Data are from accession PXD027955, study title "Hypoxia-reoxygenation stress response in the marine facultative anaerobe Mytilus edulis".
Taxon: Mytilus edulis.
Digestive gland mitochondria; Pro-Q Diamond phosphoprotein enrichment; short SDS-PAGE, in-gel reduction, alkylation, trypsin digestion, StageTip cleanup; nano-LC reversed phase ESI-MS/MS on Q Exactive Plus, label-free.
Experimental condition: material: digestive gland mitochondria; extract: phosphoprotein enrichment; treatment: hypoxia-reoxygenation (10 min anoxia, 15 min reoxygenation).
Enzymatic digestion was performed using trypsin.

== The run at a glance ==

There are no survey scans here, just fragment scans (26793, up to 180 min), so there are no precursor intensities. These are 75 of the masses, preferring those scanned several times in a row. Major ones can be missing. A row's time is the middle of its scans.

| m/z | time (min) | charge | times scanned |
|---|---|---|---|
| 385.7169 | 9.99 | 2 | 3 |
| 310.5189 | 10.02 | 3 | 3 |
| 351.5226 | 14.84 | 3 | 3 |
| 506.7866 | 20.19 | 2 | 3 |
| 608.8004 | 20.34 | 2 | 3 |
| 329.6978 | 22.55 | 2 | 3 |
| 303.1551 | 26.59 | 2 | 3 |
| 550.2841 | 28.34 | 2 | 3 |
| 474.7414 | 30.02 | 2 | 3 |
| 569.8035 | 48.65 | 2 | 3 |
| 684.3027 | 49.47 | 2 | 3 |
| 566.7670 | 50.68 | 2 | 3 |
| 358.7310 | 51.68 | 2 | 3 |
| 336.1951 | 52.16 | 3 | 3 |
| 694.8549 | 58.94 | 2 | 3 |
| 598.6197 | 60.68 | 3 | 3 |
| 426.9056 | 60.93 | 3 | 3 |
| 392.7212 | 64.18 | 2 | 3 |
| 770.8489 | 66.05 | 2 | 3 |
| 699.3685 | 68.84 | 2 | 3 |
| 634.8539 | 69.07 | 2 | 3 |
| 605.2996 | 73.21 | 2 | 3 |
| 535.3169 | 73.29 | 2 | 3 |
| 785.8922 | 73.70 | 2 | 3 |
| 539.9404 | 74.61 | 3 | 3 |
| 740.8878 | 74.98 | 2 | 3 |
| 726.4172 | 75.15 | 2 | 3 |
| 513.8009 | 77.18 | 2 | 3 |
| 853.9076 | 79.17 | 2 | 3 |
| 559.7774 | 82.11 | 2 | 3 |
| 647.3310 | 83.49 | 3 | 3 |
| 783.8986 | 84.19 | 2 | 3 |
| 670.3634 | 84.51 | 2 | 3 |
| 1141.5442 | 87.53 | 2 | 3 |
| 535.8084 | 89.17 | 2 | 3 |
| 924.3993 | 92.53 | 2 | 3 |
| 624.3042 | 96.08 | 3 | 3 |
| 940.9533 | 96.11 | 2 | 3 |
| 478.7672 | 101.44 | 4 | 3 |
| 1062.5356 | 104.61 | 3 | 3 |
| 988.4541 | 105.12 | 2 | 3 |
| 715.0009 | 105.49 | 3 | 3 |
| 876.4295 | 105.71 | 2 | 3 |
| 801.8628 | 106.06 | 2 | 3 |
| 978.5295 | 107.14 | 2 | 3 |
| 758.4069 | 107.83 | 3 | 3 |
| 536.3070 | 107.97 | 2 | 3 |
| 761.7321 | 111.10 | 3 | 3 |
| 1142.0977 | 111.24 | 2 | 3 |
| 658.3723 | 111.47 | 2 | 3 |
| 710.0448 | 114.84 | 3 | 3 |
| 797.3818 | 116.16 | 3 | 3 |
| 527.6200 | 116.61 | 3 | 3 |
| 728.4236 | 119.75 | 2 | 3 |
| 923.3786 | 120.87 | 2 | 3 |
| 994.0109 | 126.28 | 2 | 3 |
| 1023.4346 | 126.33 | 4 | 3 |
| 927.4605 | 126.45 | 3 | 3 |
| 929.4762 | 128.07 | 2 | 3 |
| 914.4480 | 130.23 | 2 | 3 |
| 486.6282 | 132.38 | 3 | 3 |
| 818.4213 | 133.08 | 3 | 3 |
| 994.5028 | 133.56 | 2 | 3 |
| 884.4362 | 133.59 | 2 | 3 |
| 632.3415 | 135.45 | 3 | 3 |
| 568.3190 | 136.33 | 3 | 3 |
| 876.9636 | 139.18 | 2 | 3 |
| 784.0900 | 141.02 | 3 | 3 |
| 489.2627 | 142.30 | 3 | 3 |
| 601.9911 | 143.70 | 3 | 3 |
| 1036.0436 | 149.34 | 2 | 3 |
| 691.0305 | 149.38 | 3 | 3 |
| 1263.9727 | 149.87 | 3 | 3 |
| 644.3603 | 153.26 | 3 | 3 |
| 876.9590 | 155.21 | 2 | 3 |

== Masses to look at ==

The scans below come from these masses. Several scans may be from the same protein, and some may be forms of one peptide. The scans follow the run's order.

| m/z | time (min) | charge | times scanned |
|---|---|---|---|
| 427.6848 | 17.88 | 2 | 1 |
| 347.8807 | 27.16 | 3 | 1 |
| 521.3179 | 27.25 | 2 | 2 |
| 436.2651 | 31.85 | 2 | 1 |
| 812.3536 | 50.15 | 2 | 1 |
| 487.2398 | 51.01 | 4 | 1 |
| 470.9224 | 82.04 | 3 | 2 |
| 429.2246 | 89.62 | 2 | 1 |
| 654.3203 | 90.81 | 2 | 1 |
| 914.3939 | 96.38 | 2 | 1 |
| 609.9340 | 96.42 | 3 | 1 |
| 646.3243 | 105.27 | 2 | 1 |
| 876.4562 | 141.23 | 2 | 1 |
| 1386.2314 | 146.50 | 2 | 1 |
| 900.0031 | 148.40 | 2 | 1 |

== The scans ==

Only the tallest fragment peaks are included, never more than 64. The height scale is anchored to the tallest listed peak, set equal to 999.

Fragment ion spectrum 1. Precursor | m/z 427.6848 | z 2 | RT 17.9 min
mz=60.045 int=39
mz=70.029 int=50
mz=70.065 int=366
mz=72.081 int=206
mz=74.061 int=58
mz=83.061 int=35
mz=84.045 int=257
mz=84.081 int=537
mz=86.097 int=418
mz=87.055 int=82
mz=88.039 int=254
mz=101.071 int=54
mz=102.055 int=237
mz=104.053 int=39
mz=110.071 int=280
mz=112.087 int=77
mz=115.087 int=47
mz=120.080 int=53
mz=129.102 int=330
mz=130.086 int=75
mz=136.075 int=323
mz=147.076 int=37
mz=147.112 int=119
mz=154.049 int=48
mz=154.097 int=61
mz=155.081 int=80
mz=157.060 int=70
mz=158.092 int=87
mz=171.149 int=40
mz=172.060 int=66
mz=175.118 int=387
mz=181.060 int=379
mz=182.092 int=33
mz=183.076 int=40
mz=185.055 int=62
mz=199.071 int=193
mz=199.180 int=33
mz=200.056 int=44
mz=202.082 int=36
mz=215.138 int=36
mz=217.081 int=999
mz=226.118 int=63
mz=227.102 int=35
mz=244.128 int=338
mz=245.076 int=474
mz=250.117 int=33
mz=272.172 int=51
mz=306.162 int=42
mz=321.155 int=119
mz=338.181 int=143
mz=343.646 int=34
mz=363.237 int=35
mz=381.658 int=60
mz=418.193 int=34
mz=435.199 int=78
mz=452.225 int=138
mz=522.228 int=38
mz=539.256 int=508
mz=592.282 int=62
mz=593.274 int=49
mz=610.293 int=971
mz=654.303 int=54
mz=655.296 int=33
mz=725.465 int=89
Best match: DEASNYR
ID confidence: 0.99
Source protein: Proteasome subunit alpha type (MEDL_35177, A0A8S3STA3)
What each peak is: y1+ (175.12), y2+ (338.18), y3+ (452.23), y4+ (539.26), y5+ (610.29), b2+ (245.08), y1-NH3+ (158.09), y2-NH3+ (321.16), y3-NH3+ (435.20), y4-NH3+ (522.23), y5-H2O+ (592.28), a1+ (88.04), a2+ (217.08), int(SN) (202.08), imm S (60.05), imm E-H2O (84.05), imm N (87.06), imm E (102.06), imm R-NH3 (112.09), imm Y (136.08)

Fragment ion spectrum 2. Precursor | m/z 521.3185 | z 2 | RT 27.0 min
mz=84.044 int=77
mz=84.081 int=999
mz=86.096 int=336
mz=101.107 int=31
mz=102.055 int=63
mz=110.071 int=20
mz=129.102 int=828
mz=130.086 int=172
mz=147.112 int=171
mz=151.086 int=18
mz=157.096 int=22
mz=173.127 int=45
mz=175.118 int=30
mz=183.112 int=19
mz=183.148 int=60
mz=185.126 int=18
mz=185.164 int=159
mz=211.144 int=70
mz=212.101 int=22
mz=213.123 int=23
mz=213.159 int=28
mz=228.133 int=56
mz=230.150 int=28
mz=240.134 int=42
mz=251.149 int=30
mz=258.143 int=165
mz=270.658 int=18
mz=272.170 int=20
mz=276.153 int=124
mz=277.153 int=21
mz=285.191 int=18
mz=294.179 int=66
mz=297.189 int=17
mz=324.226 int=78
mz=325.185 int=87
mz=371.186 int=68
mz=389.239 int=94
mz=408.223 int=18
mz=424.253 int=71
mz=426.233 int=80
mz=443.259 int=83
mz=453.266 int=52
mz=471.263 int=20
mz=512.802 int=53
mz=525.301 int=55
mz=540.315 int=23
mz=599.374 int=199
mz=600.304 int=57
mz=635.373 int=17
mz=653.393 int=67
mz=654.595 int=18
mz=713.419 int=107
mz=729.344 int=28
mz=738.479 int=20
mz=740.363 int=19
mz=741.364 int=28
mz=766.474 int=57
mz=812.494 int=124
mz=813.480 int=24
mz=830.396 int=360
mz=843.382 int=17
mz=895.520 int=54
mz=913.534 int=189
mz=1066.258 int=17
Best match: KTVNPLIEK
ID confidence: 0.99
Source protein: 60S ribosomal protein L7a (MEDL_62980, A0A8S3V1V0)
What each peak is: y1+ (147.11), y2+ (276.15), y3+ (389.24), y5+ (599.37), y6+ (713.42), y7+ (812.49), y8+ (913.53), b2+ (230.15), b4+ (443.26), b5+ (540.32), b5++ (270.66), b6+ (653.39), b7+ (766.47), b8+ (895.52), y1-H2O+ (129.10), y1-NH3+ (130.09), y2-H2O+ (258.14), b2-NH3+ (213.12), b4-NH3+ (426.23), a1+ (101.11), a7+ (738.48), p-NH3++ (512.80), int(PLI) (324.23), int(NPL) (325.19), int(VNPL) (424.25), int(PLIE) (453.27), imm E-H2O (84.04), imm K-NH3 (84.08), imm L/I (86.10), imm E (102.06)

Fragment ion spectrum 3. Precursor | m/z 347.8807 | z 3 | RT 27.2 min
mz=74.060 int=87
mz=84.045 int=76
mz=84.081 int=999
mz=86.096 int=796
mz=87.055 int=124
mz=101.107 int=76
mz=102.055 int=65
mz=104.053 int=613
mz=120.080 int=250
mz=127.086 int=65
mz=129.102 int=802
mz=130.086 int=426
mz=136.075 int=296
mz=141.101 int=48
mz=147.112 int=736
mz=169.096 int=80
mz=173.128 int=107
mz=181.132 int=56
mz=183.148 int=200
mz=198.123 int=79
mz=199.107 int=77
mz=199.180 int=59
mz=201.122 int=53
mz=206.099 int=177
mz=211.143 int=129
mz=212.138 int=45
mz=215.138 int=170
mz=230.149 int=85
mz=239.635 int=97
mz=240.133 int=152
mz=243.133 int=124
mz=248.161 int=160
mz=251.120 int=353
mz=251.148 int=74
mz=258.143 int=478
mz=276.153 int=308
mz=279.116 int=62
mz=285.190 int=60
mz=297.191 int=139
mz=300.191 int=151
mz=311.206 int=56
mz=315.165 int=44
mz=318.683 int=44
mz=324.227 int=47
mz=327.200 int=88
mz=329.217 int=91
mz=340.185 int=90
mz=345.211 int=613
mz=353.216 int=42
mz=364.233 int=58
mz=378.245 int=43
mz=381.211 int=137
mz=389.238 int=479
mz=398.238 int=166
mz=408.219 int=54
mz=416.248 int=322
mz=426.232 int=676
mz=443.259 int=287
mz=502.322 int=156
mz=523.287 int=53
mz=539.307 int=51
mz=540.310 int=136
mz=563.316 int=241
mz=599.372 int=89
Same neutral mass as scan 2, at another charge and at about the same time. Shared peaks include that scan's b2+, b4+, b5+, y1+, y2+, y3+ and y5+.
Best match: KTVNPLIEK
ID confidence: 0.99
Source protein: 60S ribosomal protein L7a (MEDL_62980, A0A8S3V1V0)
What each peak is: y1+ (147.11), y1++ (74.06), y2+ (276.15), y3+ (389.24), y4+ (502.32), y5+ (599.37), y5++ (300.19), b2+ (230.15), b3+ (329.22), b4+ (443.26), b5+ (540.31), b6++ (327.20), y1-H2O+ (129.10), y1-NH3+ (130.09), y2-H2O+ (258.14), b2-H2O+ (212.14), b3-H2O+ (311.21), b4-NH3+ (426.23), b5-NH3+ (523.29), a1+ (101.11), int(TV-CO) (173.13), int(PL-CO) (183.15), int(TV) (201.12), int(PL) (211.14), int(IE-CO) (215.14), int(IE) (243.13), int(TVN) (315.17), int(PLI) (324.23), imm E-H2O (84.05), imm K-NH3 (84.08), imm L/I (86.10), imm N (87.06), imm E (102.06)

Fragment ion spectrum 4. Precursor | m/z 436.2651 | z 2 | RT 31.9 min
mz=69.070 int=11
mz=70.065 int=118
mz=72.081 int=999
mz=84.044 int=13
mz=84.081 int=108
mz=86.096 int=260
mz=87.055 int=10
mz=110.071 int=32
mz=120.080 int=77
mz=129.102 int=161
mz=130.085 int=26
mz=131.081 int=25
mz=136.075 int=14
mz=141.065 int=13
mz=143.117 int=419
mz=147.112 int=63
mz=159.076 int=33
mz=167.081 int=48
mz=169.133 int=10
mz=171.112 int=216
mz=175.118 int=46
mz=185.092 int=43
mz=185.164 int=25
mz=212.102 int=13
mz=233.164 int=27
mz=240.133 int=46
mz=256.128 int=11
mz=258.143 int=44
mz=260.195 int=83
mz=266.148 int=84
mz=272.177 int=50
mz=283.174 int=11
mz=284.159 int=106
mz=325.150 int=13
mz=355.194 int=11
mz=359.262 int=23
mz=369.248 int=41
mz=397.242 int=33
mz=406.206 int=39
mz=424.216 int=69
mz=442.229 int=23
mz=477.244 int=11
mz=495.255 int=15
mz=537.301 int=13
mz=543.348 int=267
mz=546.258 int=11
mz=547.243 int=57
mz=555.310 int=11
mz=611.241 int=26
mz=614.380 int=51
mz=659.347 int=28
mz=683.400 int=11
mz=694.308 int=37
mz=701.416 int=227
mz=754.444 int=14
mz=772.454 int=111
Best match: VASAPSVIK
ID confidence: 0.99
Source protein: 60S ribosomal protein L7a (MEDL_62980, A0A8S3V1V0)
What each peak is: y1+ (147.11), y2+ (260.20), y3+ (359.26), y5+ (543.35), y5++ (272.18), y6+ (614.38), y7+ (701.42), y8+ (772.45), b2+ (171.11), b3+ (258.14), y1-H2O+ (129.10), y1-NH3+ (130.09), y7-H2O+ (683.40), y8-H2O+ (754.44), b3-H2O+ (240.13), b6-H2O+ (495.26), a2+ (143.12), int(AS-CO) (131.08), int(AS-H2O) (141.07), int(AS) (159.08), int(PS-H2O) (167.08), int(PS) (185.09), int(SAP) (256.13), int(PSV-H2O) (266.15), int(PSV) (284.16), int(APSV) (355.19), int(PSVI) (397.24), imm P (70.07), imm V (72.08), imm K-NH3 (84.08), imm L/I (86.10)

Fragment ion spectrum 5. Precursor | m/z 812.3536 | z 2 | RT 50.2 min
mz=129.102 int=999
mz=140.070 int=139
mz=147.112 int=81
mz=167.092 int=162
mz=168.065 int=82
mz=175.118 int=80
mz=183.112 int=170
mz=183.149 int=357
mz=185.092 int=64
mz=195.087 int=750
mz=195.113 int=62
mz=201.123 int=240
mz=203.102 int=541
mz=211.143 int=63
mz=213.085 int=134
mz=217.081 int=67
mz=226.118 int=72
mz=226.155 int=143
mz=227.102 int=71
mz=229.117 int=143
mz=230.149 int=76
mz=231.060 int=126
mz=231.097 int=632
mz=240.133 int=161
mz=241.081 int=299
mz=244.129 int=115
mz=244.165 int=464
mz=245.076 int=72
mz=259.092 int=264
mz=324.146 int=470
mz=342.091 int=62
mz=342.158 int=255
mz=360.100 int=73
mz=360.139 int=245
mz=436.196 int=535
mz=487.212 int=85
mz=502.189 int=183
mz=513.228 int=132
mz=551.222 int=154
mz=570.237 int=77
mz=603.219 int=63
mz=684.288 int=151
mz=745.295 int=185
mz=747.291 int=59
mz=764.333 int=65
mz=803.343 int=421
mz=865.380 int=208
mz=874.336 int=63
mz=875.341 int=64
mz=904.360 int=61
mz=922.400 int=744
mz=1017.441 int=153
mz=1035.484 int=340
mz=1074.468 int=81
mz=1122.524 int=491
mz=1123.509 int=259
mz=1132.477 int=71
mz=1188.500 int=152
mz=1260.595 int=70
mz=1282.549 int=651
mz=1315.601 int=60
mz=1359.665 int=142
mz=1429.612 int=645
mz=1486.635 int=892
Best match: HGFC[Carbamidomethyl]SLGTNVDC[Carbamidomethyl]TR
ID confidence: 0.99
Source protein: Acetyl-CoA hydrolase/transferase N-terminal domain-containing protein (MEDL_43180, A0A8S3T9Y1)
What each peak is: y1+ (175.12), y3+ (436.20), y4+ (551.22), y6+ (764.33), y7+ (865.38), y8+ (922.40), y9+ (1035.48), y10+ (1122.52), y11+ (1282.55), y12+ (1429.61), y13+ (1486.64), b2+ (195.09), b3+ (342.16), b4+ (502.19), b11+ (1188.50), b3-H2O+ (324.15), b6-H2O+ (684.29), a2+ (167.09), p-H2O++ (803.34), int(SL-H2O) (183.11), int(SL) (201.12)

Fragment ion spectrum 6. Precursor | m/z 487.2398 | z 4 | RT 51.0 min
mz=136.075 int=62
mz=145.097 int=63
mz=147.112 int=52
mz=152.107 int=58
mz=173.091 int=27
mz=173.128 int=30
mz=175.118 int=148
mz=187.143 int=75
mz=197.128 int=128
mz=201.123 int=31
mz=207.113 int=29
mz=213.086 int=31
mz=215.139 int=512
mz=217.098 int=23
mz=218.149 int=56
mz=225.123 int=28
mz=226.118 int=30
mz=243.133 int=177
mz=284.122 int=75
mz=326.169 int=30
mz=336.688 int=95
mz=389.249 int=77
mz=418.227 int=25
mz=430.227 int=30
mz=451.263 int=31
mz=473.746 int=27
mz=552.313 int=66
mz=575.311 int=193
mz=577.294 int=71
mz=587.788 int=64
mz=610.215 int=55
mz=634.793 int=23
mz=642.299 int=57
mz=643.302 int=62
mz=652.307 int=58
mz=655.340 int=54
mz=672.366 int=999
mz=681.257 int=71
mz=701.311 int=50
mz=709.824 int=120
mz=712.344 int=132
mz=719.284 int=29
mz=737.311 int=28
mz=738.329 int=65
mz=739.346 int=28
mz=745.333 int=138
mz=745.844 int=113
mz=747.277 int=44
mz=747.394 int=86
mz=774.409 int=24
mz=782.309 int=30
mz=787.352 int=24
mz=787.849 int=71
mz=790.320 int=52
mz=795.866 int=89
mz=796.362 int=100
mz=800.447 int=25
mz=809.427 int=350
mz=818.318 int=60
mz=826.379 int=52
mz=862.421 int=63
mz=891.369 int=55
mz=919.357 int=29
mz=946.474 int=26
Best match: LELTADENNHHPGELTR
ID confidence: 0.99
Source protein: TLDc domain-containing protein (MEDL_43653, A0A8S3TBC5)
What each peak is: y1+ (175.12), y3+ (389.25), y5+ (575.31), y6+ (672.37), y6++ (336.69), y7+ (809.43), y8+ (946.47), y8++ (473.75), y10++ (587.79), y11++ (652.31), y12++ (709.82), y13++ (745.33), y14++ (795.87), b2+ (243.13), y6-NH3+ (655.34), y11-H2O++ (643.30), y12-NH3++ (701.31), y14-NH3++ (787.35), b2-H2O+ (225.12), a2+ (215.14), int(TA-CO) (145.10), int(TA) (173.09), int(PGE) (284.12), y14++ 13C (796.36)

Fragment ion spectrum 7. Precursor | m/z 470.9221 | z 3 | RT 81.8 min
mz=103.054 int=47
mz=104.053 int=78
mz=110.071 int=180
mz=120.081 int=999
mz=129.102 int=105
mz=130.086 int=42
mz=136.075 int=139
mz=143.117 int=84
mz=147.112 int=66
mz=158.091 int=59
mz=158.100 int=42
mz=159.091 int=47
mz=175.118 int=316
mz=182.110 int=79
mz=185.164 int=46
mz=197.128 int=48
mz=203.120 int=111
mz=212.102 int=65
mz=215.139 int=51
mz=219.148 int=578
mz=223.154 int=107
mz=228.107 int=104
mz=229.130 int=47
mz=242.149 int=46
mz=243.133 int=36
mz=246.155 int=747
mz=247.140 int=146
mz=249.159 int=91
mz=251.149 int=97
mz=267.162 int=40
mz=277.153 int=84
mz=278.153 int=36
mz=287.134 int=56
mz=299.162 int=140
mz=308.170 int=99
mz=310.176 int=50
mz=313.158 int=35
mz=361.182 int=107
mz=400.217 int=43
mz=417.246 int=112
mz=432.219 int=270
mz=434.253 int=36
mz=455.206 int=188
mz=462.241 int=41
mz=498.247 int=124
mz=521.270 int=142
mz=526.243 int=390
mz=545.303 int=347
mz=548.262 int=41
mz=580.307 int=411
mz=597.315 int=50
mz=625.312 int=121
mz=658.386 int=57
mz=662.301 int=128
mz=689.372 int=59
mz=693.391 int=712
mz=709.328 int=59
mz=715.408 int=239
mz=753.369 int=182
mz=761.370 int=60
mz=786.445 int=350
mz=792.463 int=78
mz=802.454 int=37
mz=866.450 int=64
Best match: HIGM[Oxidation]AVAGLLADAR
ID confidence: 0.99
Source protein: Proteasome subunit alpha type (MEDL_35177, A0A8S3STA3)
What each peak is: y1+ (175.12), y2+ (246.16), y3+ (361.18), y4+ (432.22), y5+ (545.30), y6+ (658.39), y7+ (715.41), y8+ (786.45), b2+ (251.15), b3+ (308.17), b4+ (455.21), b4++ (228.11), b5+ (526.24), b6+ (625.31), b6++ (313.16), b8+ (753.37), b9+ (866.45), y1-NH3+ (158.09), y2-NH3+ (229.13), y9-H2O++ (434.25), b5-CH4SO+ (462.24), b8-CH4SO+ (689.37), b9-CH4SO+ (802.45), a2+ (223.15), a5+ (498.25), a6+ (597.32), int(AVA) (242.15), imm M (104.05), imm H (110.07)
Probably mixed in: FVIYIER (2+), giving y3+ (417.25), y4+ (580.31), y5+ (693.39), y6+ (792.46)

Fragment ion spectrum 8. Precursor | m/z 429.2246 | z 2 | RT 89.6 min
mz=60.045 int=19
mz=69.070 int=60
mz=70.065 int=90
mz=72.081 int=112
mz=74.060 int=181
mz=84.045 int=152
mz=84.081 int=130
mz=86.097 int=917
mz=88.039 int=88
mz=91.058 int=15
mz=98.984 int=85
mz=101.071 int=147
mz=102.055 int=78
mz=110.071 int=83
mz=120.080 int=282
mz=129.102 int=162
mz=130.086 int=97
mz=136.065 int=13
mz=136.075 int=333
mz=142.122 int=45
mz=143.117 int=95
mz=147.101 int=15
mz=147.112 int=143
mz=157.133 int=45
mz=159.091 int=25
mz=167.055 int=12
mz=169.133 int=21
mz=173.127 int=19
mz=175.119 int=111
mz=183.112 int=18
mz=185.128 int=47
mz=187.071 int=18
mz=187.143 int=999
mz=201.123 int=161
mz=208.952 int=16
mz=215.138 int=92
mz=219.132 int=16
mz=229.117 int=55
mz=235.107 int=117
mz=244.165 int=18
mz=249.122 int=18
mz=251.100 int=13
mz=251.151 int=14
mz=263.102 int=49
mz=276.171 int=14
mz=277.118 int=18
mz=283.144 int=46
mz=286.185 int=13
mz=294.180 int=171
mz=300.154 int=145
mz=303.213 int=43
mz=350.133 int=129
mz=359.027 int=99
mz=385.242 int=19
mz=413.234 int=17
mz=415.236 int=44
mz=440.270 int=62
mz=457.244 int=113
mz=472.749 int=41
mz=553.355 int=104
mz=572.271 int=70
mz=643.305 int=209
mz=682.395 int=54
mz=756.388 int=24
Best match: TLADYFK
ID confidence: 0.99
Source protein: RUN and FYVE domain-containing protein 2,Protein RUFY3,RUN and FYVE domain-containing protein 1 (MEDL_25204, A0A8S3RRM0)
What each peak is: y1+ (147.11), y2+ (294.18), y3+ (457.24), y4+ (572.27), y5+ (643.31), y6+ (756.39), b2+ (215.14), y1-H2O+ (129.10), y1-NH3+ (130.09), y2-H2O+ (276.17), a1+ (74.06), a2+ (187.14), int(LA-CO) (157.13), int(LA) (185.13), int(AD) (187.07), int(LAD) (300.15), int(ADY) (350.13), imm K-NH3 (84.08), imm L/I (86.10), imm D (88.04), imm F (120.08), imm Y (136.08)

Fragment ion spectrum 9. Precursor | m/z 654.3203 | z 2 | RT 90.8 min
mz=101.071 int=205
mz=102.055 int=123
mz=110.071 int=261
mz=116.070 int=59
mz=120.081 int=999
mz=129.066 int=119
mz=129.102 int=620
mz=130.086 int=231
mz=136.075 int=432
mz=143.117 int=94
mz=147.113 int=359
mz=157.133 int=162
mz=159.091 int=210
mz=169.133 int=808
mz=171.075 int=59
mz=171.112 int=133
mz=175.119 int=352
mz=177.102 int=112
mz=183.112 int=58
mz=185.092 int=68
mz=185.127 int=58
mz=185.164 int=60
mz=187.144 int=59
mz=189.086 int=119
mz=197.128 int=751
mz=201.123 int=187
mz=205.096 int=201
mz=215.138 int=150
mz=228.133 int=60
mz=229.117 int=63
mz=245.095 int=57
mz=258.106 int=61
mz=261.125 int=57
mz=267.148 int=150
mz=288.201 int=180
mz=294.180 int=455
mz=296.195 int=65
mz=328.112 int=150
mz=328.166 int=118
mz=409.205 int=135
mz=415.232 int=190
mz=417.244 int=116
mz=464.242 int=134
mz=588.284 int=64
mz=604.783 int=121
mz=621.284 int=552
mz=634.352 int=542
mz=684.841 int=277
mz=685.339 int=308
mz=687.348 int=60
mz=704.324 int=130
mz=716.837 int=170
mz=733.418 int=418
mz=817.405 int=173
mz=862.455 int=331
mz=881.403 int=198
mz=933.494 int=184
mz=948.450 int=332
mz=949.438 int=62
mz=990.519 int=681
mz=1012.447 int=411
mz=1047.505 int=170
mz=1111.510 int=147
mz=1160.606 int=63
Best match: VPVMLM[Oxidation]PDDFK
ID confidence: 0.98
Source protein: 1-phosphatidylinositol-5-phosphate 4-kinase (MEDL_59302, A0A8S3UTM7)
What each peak is: y1+ (147.11), y2+ (294.18), y3+ (409.21), y5+ (621.28), y7+ (881.40), y8+ (1012.45), y9+ (1111.51), y10++ (604.78), b2+ (197.13), b3+ (296.20), b6+ (687.35), y1-H2O+ (129.10), y1-NH3+ (130.09), y6-CH4SO+ (704.32), y7-CH4SO+ (817.41), y8-CH4SO+ (948.45), y9-CH4SO+ (1047.51), a2+ (169.13), int(PDD) (328.11), int(PVM) (328.17), int(PVMLM[Oxidation]) (588.28), int(PVMLM[Oxidation]P) (685.34), imm F (120.08)

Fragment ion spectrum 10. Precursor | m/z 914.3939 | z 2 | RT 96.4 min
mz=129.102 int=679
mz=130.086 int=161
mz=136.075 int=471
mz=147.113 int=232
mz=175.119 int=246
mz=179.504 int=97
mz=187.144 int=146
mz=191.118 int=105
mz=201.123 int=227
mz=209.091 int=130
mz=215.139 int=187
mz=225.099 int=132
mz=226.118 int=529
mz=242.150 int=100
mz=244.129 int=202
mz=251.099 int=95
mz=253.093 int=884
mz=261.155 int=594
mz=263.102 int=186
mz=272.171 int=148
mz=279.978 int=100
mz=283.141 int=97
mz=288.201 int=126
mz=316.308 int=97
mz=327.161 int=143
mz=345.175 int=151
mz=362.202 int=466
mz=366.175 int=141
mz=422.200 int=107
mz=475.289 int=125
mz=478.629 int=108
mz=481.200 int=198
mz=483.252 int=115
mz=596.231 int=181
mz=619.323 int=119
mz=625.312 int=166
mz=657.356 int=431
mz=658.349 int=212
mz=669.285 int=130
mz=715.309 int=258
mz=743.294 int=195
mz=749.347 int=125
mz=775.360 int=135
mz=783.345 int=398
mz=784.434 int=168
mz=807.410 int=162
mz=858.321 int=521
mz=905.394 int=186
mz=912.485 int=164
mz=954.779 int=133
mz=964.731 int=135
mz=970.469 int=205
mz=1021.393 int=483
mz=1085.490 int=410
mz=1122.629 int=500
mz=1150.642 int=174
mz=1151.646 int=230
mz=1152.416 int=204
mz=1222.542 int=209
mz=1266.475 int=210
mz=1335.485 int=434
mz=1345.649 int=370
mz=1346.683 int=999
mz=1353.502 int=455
Best match: FDIDDHDYMNSLTNK
ID confidence: 0.99
Source protein: 1-phosphatidylinositol-5-phosphate 4-kinase (MEDL_59302, A0A8S3UTM7)
What each peak is: y1+ (147.11), y2+ (261.16), y3+ (362.20), y4+ (475.29), y7+ (807.41), y8+ (970.47), y9+ (1085.49), y10+ (1222.54), y11++ (669.29), y13++ (783.35), b2+ (263.10), b6+ (743.29), b7+ (858.32), b8+ (1021.39), b9+ (1152.42), b10+ (1266.48), b11+ (1353.50), y1-H2O+ (129.10), y1-NH3+ (130.09), y2-NH3+ (244.13), y3-NH3+ (345.18), y6-H2O+ (658.35), b11-H2O+ (1335.49), p-H2O++ (905.39), int(LT-CO) (187.14), int(SL) (201.12), int(LT) (215.14), int(DH-CO) (225.10), int(DH) (253.09), int(IDDH) (481.20), imm Y (136.08)

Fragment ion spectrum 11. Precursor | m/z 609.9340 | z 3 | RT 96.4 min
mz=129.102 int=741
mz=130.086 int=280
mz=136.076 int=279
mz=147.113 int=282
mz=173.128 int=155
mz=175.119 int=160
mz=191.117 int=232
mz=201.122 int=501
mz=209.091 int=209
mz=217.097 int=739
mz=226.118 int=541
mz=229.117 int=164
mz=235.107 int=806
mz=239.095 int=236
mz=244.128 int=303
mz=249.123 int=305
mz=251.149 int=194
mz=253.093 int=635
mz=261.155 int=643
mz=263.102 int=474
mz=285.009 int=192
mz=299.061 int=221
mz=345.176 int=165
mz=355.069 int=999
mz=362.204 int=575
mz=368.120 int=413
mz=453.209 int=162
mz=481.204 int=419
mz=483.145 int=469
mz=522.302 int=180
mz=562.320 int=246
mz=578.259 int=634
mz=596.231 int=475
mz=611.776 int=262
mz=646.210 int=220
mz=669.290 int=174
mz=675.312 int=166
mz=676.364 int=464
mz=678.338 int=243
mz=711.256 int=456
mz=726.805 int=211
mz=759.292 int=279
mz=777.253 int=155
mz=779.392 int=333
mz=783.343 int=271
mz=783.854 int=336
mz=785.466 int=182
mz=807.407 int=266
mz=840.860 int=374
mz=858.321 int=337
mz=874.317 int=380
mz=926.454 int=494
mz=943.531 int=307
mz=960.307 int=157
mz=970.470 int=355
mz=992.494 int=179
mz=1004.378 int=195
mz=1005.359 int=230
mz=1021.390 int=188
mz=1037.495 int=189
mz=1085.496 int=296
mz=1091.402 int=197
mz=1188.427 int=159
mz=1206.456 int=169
The same neutral mass as scan 10, at another charge and at about the same time. Shared peaks include scan 10's y1+, y2+, y3+, y7+, y8+, y9+, y11++ and y13++.
Best match: FDIDDHDYMNSLTNK
ID confidence: 0.99
Source protein: 1-phosphatidylinositol-5-phosphate 4-kinase (MEDL_59302, A0A8S3UTM7)
What each peak is: y1+ (147.11), y2+ (261.16), y3+ (362.20), y5+ (562.32), y6+ (676.36), y7+ (807.41), y8+ (970.47), y9+ (1085.50), y10++ (611.78), y11++ (669.29), y12++ (726.81), y13++ (783.34), y14++ (840.86), b2+ (263.10), b7+ (858.32), b8+ (1021.39), y1-H2O+ (129.10), y1-NH3+ (130.09), y2-NH3+ (244.13), y3-NH3+ (345.18), a2+ (235.11), int(DDH) (368.12), int(IDDH) (481.20), int(DDHD) (483.15), imm Y (136.08)

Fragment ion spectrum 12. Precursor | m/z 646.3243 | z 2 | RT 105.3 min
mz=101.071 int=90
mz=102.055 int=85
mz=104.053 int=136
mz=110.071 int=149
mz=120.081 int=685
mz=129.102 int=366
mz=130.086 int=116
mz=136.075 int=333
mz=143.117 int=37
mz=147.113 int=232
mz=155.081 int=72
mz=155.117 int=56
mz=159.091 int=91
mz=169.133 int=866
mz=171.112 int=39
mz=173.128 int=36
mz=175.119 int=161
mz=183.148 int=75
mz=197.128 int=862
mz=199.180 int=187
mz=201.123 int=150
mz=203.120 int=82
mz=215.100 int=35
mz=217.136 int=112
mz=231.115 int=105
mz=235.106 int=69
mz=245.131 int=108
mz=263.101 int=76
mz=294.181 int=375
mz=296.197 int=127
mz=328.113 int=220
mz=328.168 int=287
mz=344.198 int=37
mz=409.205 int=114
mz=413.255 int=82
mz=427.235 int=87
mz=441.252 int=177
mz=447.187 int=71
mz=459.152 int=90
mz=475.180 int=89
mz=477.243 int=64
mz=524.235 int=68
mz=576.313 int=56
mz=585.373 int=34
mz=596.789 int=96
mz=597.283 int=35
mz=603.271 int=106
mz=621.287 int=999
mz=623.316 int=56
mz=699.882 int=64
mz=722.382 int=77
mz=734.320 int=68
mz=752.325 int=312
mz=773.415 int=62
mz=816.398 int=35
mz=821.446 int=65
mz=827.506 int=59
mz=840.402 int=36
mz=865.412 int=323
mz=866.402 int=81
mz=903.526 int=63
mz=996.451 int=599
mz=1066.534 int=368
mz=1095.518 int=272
Compared with scan 9, the neutral mass is about 15.99 Da lighter. The peaks in common include scan 9's b2+, b3+, y1+, y2+, y3+ and y5+. Moved by the same mass, divided by the ion's charge: scan 9's y7+ to 865.41, y8+ to 996.45, y9+ to 1095.52, y10++ to 596.79.
Best match: VPVMLMPDDFK
ID confidence: 0.99
Source protein: 1-phosphatidylinositol-5-phosphate 4-kinase (MEDL_59302, A0A8S3UTM7)
What each peak is: y1+ (147.11), y2+ (294.18), y3+ (409.21), y4+ (524.24), y5+ (621.29), y6+ (752.33), y7+ (865.41), y8+ (996.45), y9+ (1095.52), y10++ (596.79), b2+ (197.13), b3+ (296.20), b4+ (427.24), y1-H2O+ (129.10), y1-NH3+ (130.09), y5-H2O+ (603.27), y6-H2O+ (734.32), a2+ (169.13), int(VM-CO) (203.12), int(ML-CO) (217.14), int(VM) (231.12), int(DF-CO) (235.11), int(ML) (245.13), int(DF) (263.10), int(PDD) (328.11), int(PVM) (328.17), int(VML) (344.20), int(PVML) (441.25), int(MPDD) (459.15), int(PDDF) (475.18), imm M (104.05), imm F (120.08)

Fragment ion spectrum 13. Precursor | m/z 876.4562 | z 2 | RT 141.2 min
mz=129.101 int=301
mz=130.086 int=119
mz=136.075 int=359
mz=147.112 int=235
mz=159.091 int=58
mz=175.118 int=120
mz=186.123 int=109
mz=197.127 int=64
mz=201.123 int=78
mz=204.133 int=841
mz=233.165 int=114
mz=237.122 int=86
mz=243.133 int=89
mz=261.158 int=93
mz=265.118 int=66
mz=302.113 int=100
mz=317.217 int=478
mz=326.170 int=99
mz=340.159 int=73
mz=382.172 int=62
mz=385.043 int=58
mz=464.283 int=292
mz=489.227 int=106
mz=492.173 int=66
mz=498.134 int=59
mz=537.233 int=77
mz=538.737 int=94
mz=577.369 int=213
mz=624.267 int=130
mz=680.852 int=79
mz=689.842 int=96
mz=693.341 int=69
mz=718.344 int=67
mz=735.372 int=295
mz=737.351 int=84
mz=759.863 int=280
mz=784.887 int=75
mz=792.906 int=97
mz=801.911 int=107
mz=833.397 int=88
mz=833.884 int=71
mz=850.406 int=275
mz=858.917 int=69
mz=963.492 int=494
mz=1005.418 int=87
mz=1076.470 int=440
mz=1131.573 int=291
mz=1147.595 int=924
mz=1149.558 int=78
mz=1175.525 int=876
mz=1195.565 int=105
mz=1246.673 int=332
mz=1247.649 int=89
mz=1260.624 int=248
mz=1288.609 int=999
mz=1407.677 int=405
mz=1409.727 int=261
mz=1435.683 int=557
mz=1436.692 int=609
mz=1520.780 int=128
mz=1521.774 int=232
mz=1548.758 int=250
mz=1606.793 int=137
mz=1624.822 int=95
Best match: DNDFIRDEAVLFLGK
ID confidence: 0.99
Source protein: 1-phosphatidylinositol-5-phosphate 4-kinase (MEDL_59302, A0A8S3UTM7)
What each peak is: y1+ (147.11), y2+ (204.13), y3+ (317.22), y4+ (464.28), y5+ (577.37), b4+ (492.17), b8+ (1005.42), b9+ (1076.47), b9++ (538.74), b10+ (1175.53), b11+ (1288.61), b12+ (1435.68), b12++ (718.34), b13+ (1548.76), y1-H2O+ (129.10), y1-NH3+ (130.09), y2-H2O+ (186.12), a11+ (1260.62), a12+ (1407.68), int(FI-CO) (233.17), int(FI) (261.16), b12+ 13C (1436.69)

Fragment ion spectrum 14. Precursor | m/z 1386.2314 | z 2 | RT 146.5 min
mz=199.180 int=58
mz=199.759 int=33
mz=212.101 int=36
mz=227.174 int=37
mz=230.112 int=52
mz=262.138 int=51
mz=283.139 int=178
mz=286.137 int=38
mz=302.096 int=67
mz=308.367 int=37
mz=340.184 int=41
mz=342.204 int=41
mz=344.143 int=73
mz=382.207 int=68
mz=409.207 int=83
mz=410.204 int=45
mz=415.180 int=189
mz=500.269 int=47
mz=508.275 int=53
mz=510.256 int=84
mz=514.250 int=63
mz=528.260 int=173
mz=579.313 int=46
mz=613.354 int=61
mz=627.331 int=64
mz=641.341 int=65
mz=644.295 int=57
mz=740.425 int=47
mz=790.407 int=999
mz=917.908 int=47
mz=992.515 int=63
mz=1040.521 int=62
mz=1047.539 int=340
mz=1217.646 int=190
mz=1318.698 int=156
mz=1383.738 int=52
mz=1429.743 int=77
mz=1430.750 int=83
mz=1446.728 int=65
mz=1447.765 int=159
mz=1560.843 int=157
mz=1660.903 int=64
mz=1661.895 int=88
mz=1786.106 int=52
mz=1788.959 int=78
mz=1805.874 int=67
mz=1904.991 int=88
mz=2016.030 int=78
Best match: LIADDLVQDGATIQTGIGSLPNAVFDK
ID confidence: 0.99
Source protein: Acetyl-CoA hydrolase/transferase N-terminal domain-containing protein (MEDL_43180, A0A8S3T9Y1)
What each peak is: y2+ (262.14), y3+ (409.21), y4+ (508.28), y5+ (579.31), y7+ (790.41), y10+ (1047.54), y12+ (1217.65), y13+ (1318.70), y16+ (1660.90), y18+ (1788.96), b2+ (227.17), b5+ (528.26), b6+ (641.34), b7+ (740.43), b10+ (1040.52), y14-NH3+ (1429.74), b5-H2O+ (510.26), a2+ (199.18), a5+ (500.27), a6+ (613.35), int(PN) (212.10), int(QT) (230.11), int(PNA) (283.14), int(ADD) (302.10), int(DDL) (344.14), int(PNAV) (382.21), int(IADD) (415.18), y14-NH3+ 13C (1430.75), y16+ 13C (1661.90)

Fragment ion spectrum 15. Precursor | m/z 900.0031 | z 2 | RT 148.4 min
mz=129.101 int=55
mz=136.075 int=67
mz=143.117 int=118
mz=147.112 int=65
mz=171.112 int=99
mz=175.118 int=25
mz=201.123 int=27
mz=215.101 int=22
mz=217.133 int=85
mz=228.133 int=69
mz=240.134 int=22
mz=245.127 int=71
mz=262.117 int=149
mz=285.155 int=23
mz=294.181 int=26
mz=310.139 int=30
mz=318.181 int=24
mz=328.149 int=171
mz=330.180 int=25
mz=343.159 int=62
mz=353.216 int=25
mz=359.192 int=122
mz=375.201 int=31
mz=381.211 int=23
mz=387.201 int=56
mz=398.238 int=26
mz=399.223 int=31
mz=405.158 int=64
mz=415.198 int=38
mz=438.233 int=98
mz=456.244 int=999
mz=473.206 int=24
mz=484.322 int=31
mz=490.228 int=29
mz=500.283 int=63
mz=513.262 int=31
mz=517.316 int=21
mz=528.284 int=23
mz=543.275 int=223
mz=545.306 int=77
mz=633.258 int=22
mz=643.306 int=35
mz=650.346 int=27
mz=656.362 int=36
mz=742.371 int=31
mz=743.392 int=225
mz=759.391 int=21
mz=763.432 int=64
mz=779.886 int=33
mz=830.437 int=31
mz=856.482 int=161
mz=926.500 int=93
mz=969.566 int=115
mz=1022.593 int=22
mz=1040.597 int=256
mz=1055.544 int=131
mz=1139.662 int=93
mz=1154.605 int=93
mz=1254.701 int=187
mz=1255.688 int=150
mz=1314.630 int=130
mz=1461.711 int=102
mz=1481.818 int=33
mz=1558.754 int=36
Best match: GLFNLDVALISLSPPDK
ID confidence: 0.99
Source protein: Acetyl-CoA hydrolase/transferase N-terminal domain-containing protein (MEDL_43180, A0A8S3T9Y1)
What each peak is: y1+ (147.11), y3+ (359.19), y4+ (456.24), y5+ (543.28), y6+ (656.36), y7+ (743.39), y8+ (856.48), y9+ (969.57), y10+ (1040.60), y11+ (1139.66), y12+ (1254.70), y14+ (1481.82), b2+ (171.11), b3+ (318.18), b5+ (545.31), b8+ (830.44), y1-H2O+ (129.10), y4-H2O+ (438.23), y10-H2O+ (1022.59), b4-NH3+ (415.20), b5-NH3+ (528.28), b6-NH3+ (643.31), b7-NH3+ (742.37), b9-NH3+ (926.50), a2+ (143.12), a5+ (517.32), int(IS) (201.12), int(DV) (215.10), int(NL) (228.13), int(FN) (262.12), int(PPD) (310.14), int(NLD) (343.16), int(LFN) (375.20), int(LDVA) (399.22), int(FNLD) (490.23)
Probably mixed in: GLAPFC[Carbamidomethyl]VEYLENLFK (2+), giving y2+ (294.18), y5+ (650.35), y6+ (763.43), y8+ (1055.54), y9+ (1154.61), y10+ (1314.63), y11+ (1461.71), y12+ (1558.75)

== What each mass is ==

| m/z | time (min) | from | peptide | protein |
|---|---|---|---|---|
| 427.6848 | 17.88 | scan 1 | DEASNYR | Proteasome subunit alpha type (A0A8S3STA3) |
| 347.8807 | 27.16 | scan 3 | KTVNPLIEK | 60S ribosomal protein L7a (A0A8S3V1V0) |
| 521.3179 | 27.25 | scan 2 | KTVNPLIEK | 60S ribosomal protein L7a (A0A8S3V1V0) |
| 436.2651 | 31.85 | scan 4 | VASAPSVIK | 60S ribosomal protein L7a (A0A8S3V1V0) |
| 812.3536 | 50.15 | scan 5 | HGFC[Carbamidomethyl]SLGTNVDC[Carbamidomethyl]TR | Acetyl-CoA hydrolase/transferase N-terminal domain-containing protein (A0A8S3T9Y1) |
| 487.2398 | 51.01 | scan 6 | LELTADENNHHPGELTR | TLDc domain-containing protein (A0A8S3TBC5) |
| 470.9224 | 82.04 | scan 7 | HIGM[Oxidation]AVAGLLADAR | Proteasome subunit alpha type (A0A8S3STA3) |
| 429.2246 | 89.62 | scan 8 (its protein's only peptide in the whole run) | TLADYFK | RUN and FYVE domain-containing protein 2,Protein RUFY3,RUN and FYVE domain-containing protein 1 (A0A8S3RRM0) (rests on one peptide) |
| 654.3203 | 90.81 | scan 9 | VPVMLM[Oxidation]PDDFK | 1-phosphatidylinositol-5-phosphate 4-kinase (A0A8S3UTM7) |
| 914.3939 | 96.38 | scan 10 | FDIDDHDYMNSLTNK | 1-phosphatidylinositol-5-phosphate 4-kinase (A0A8S3UTM7) |
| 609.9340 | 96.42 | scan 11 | FDIDDHDYMNSLTNK | 1-phosphatidylinositol-5-phosphate 4-kinase (A0A8S3UTM7) |
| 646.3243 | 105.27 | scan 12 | VPVMLMPDDFK | 1-phosphatidylinositol-5-phosphate 4-kinase (A0A8S3UTM7) |
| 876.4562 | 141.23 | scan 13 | DNDFIRDEAVLFLGK | 1-phosphatidylinositol-5-phosphate 4-kinase (A0A8S3UTM7) |
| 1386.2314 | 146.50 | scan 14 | LIADDLVQDGATIQTGIGSLPNAVFDK | Acetyl-CoA hydrolase/transferase N-terminal domain-containing protein (A0A8S3T9Y1) |
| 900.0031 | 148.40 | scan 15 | GLFNLDVALISLSPPDK | Acetyl-CoA hydrolase/transferase N-terminal domain-containing protein (A0A8S3T9Y1) |

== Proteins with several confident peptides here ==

- Scans 1 and 7: 2 peptides of Proteasome subunit alpha type (MEDL_35177, A0A8S3STA3). These scans cover residues 73-86 and 94-100 of its 255 residues.
- Scans 2, 3 and 4: 2 peptides of 60S ribosomal protein L7a (MEDL_62980, A0A8S3V1V0). These scans cover residues 11-19 and 26-34 of its 266 residues.
- Scans 5, 14 and 15: 3 peptides of Acetyl-CoA hydrolase/transferase N-terminal domain-containing protein (MEDL_43180, A0A8S3T9Y1). These scans cover residues 151-181 and 240-266 of its 272 residues.
- Scans 9, 10, 11, 12 and 13: 3 peptides of 1-phosphatidylinositol-5-phosphate 4-kinase (MEDL_59302, A0A8S3UTM7). These scans cover residues 46-56, 94-108 and 246-260 of its 424 residues.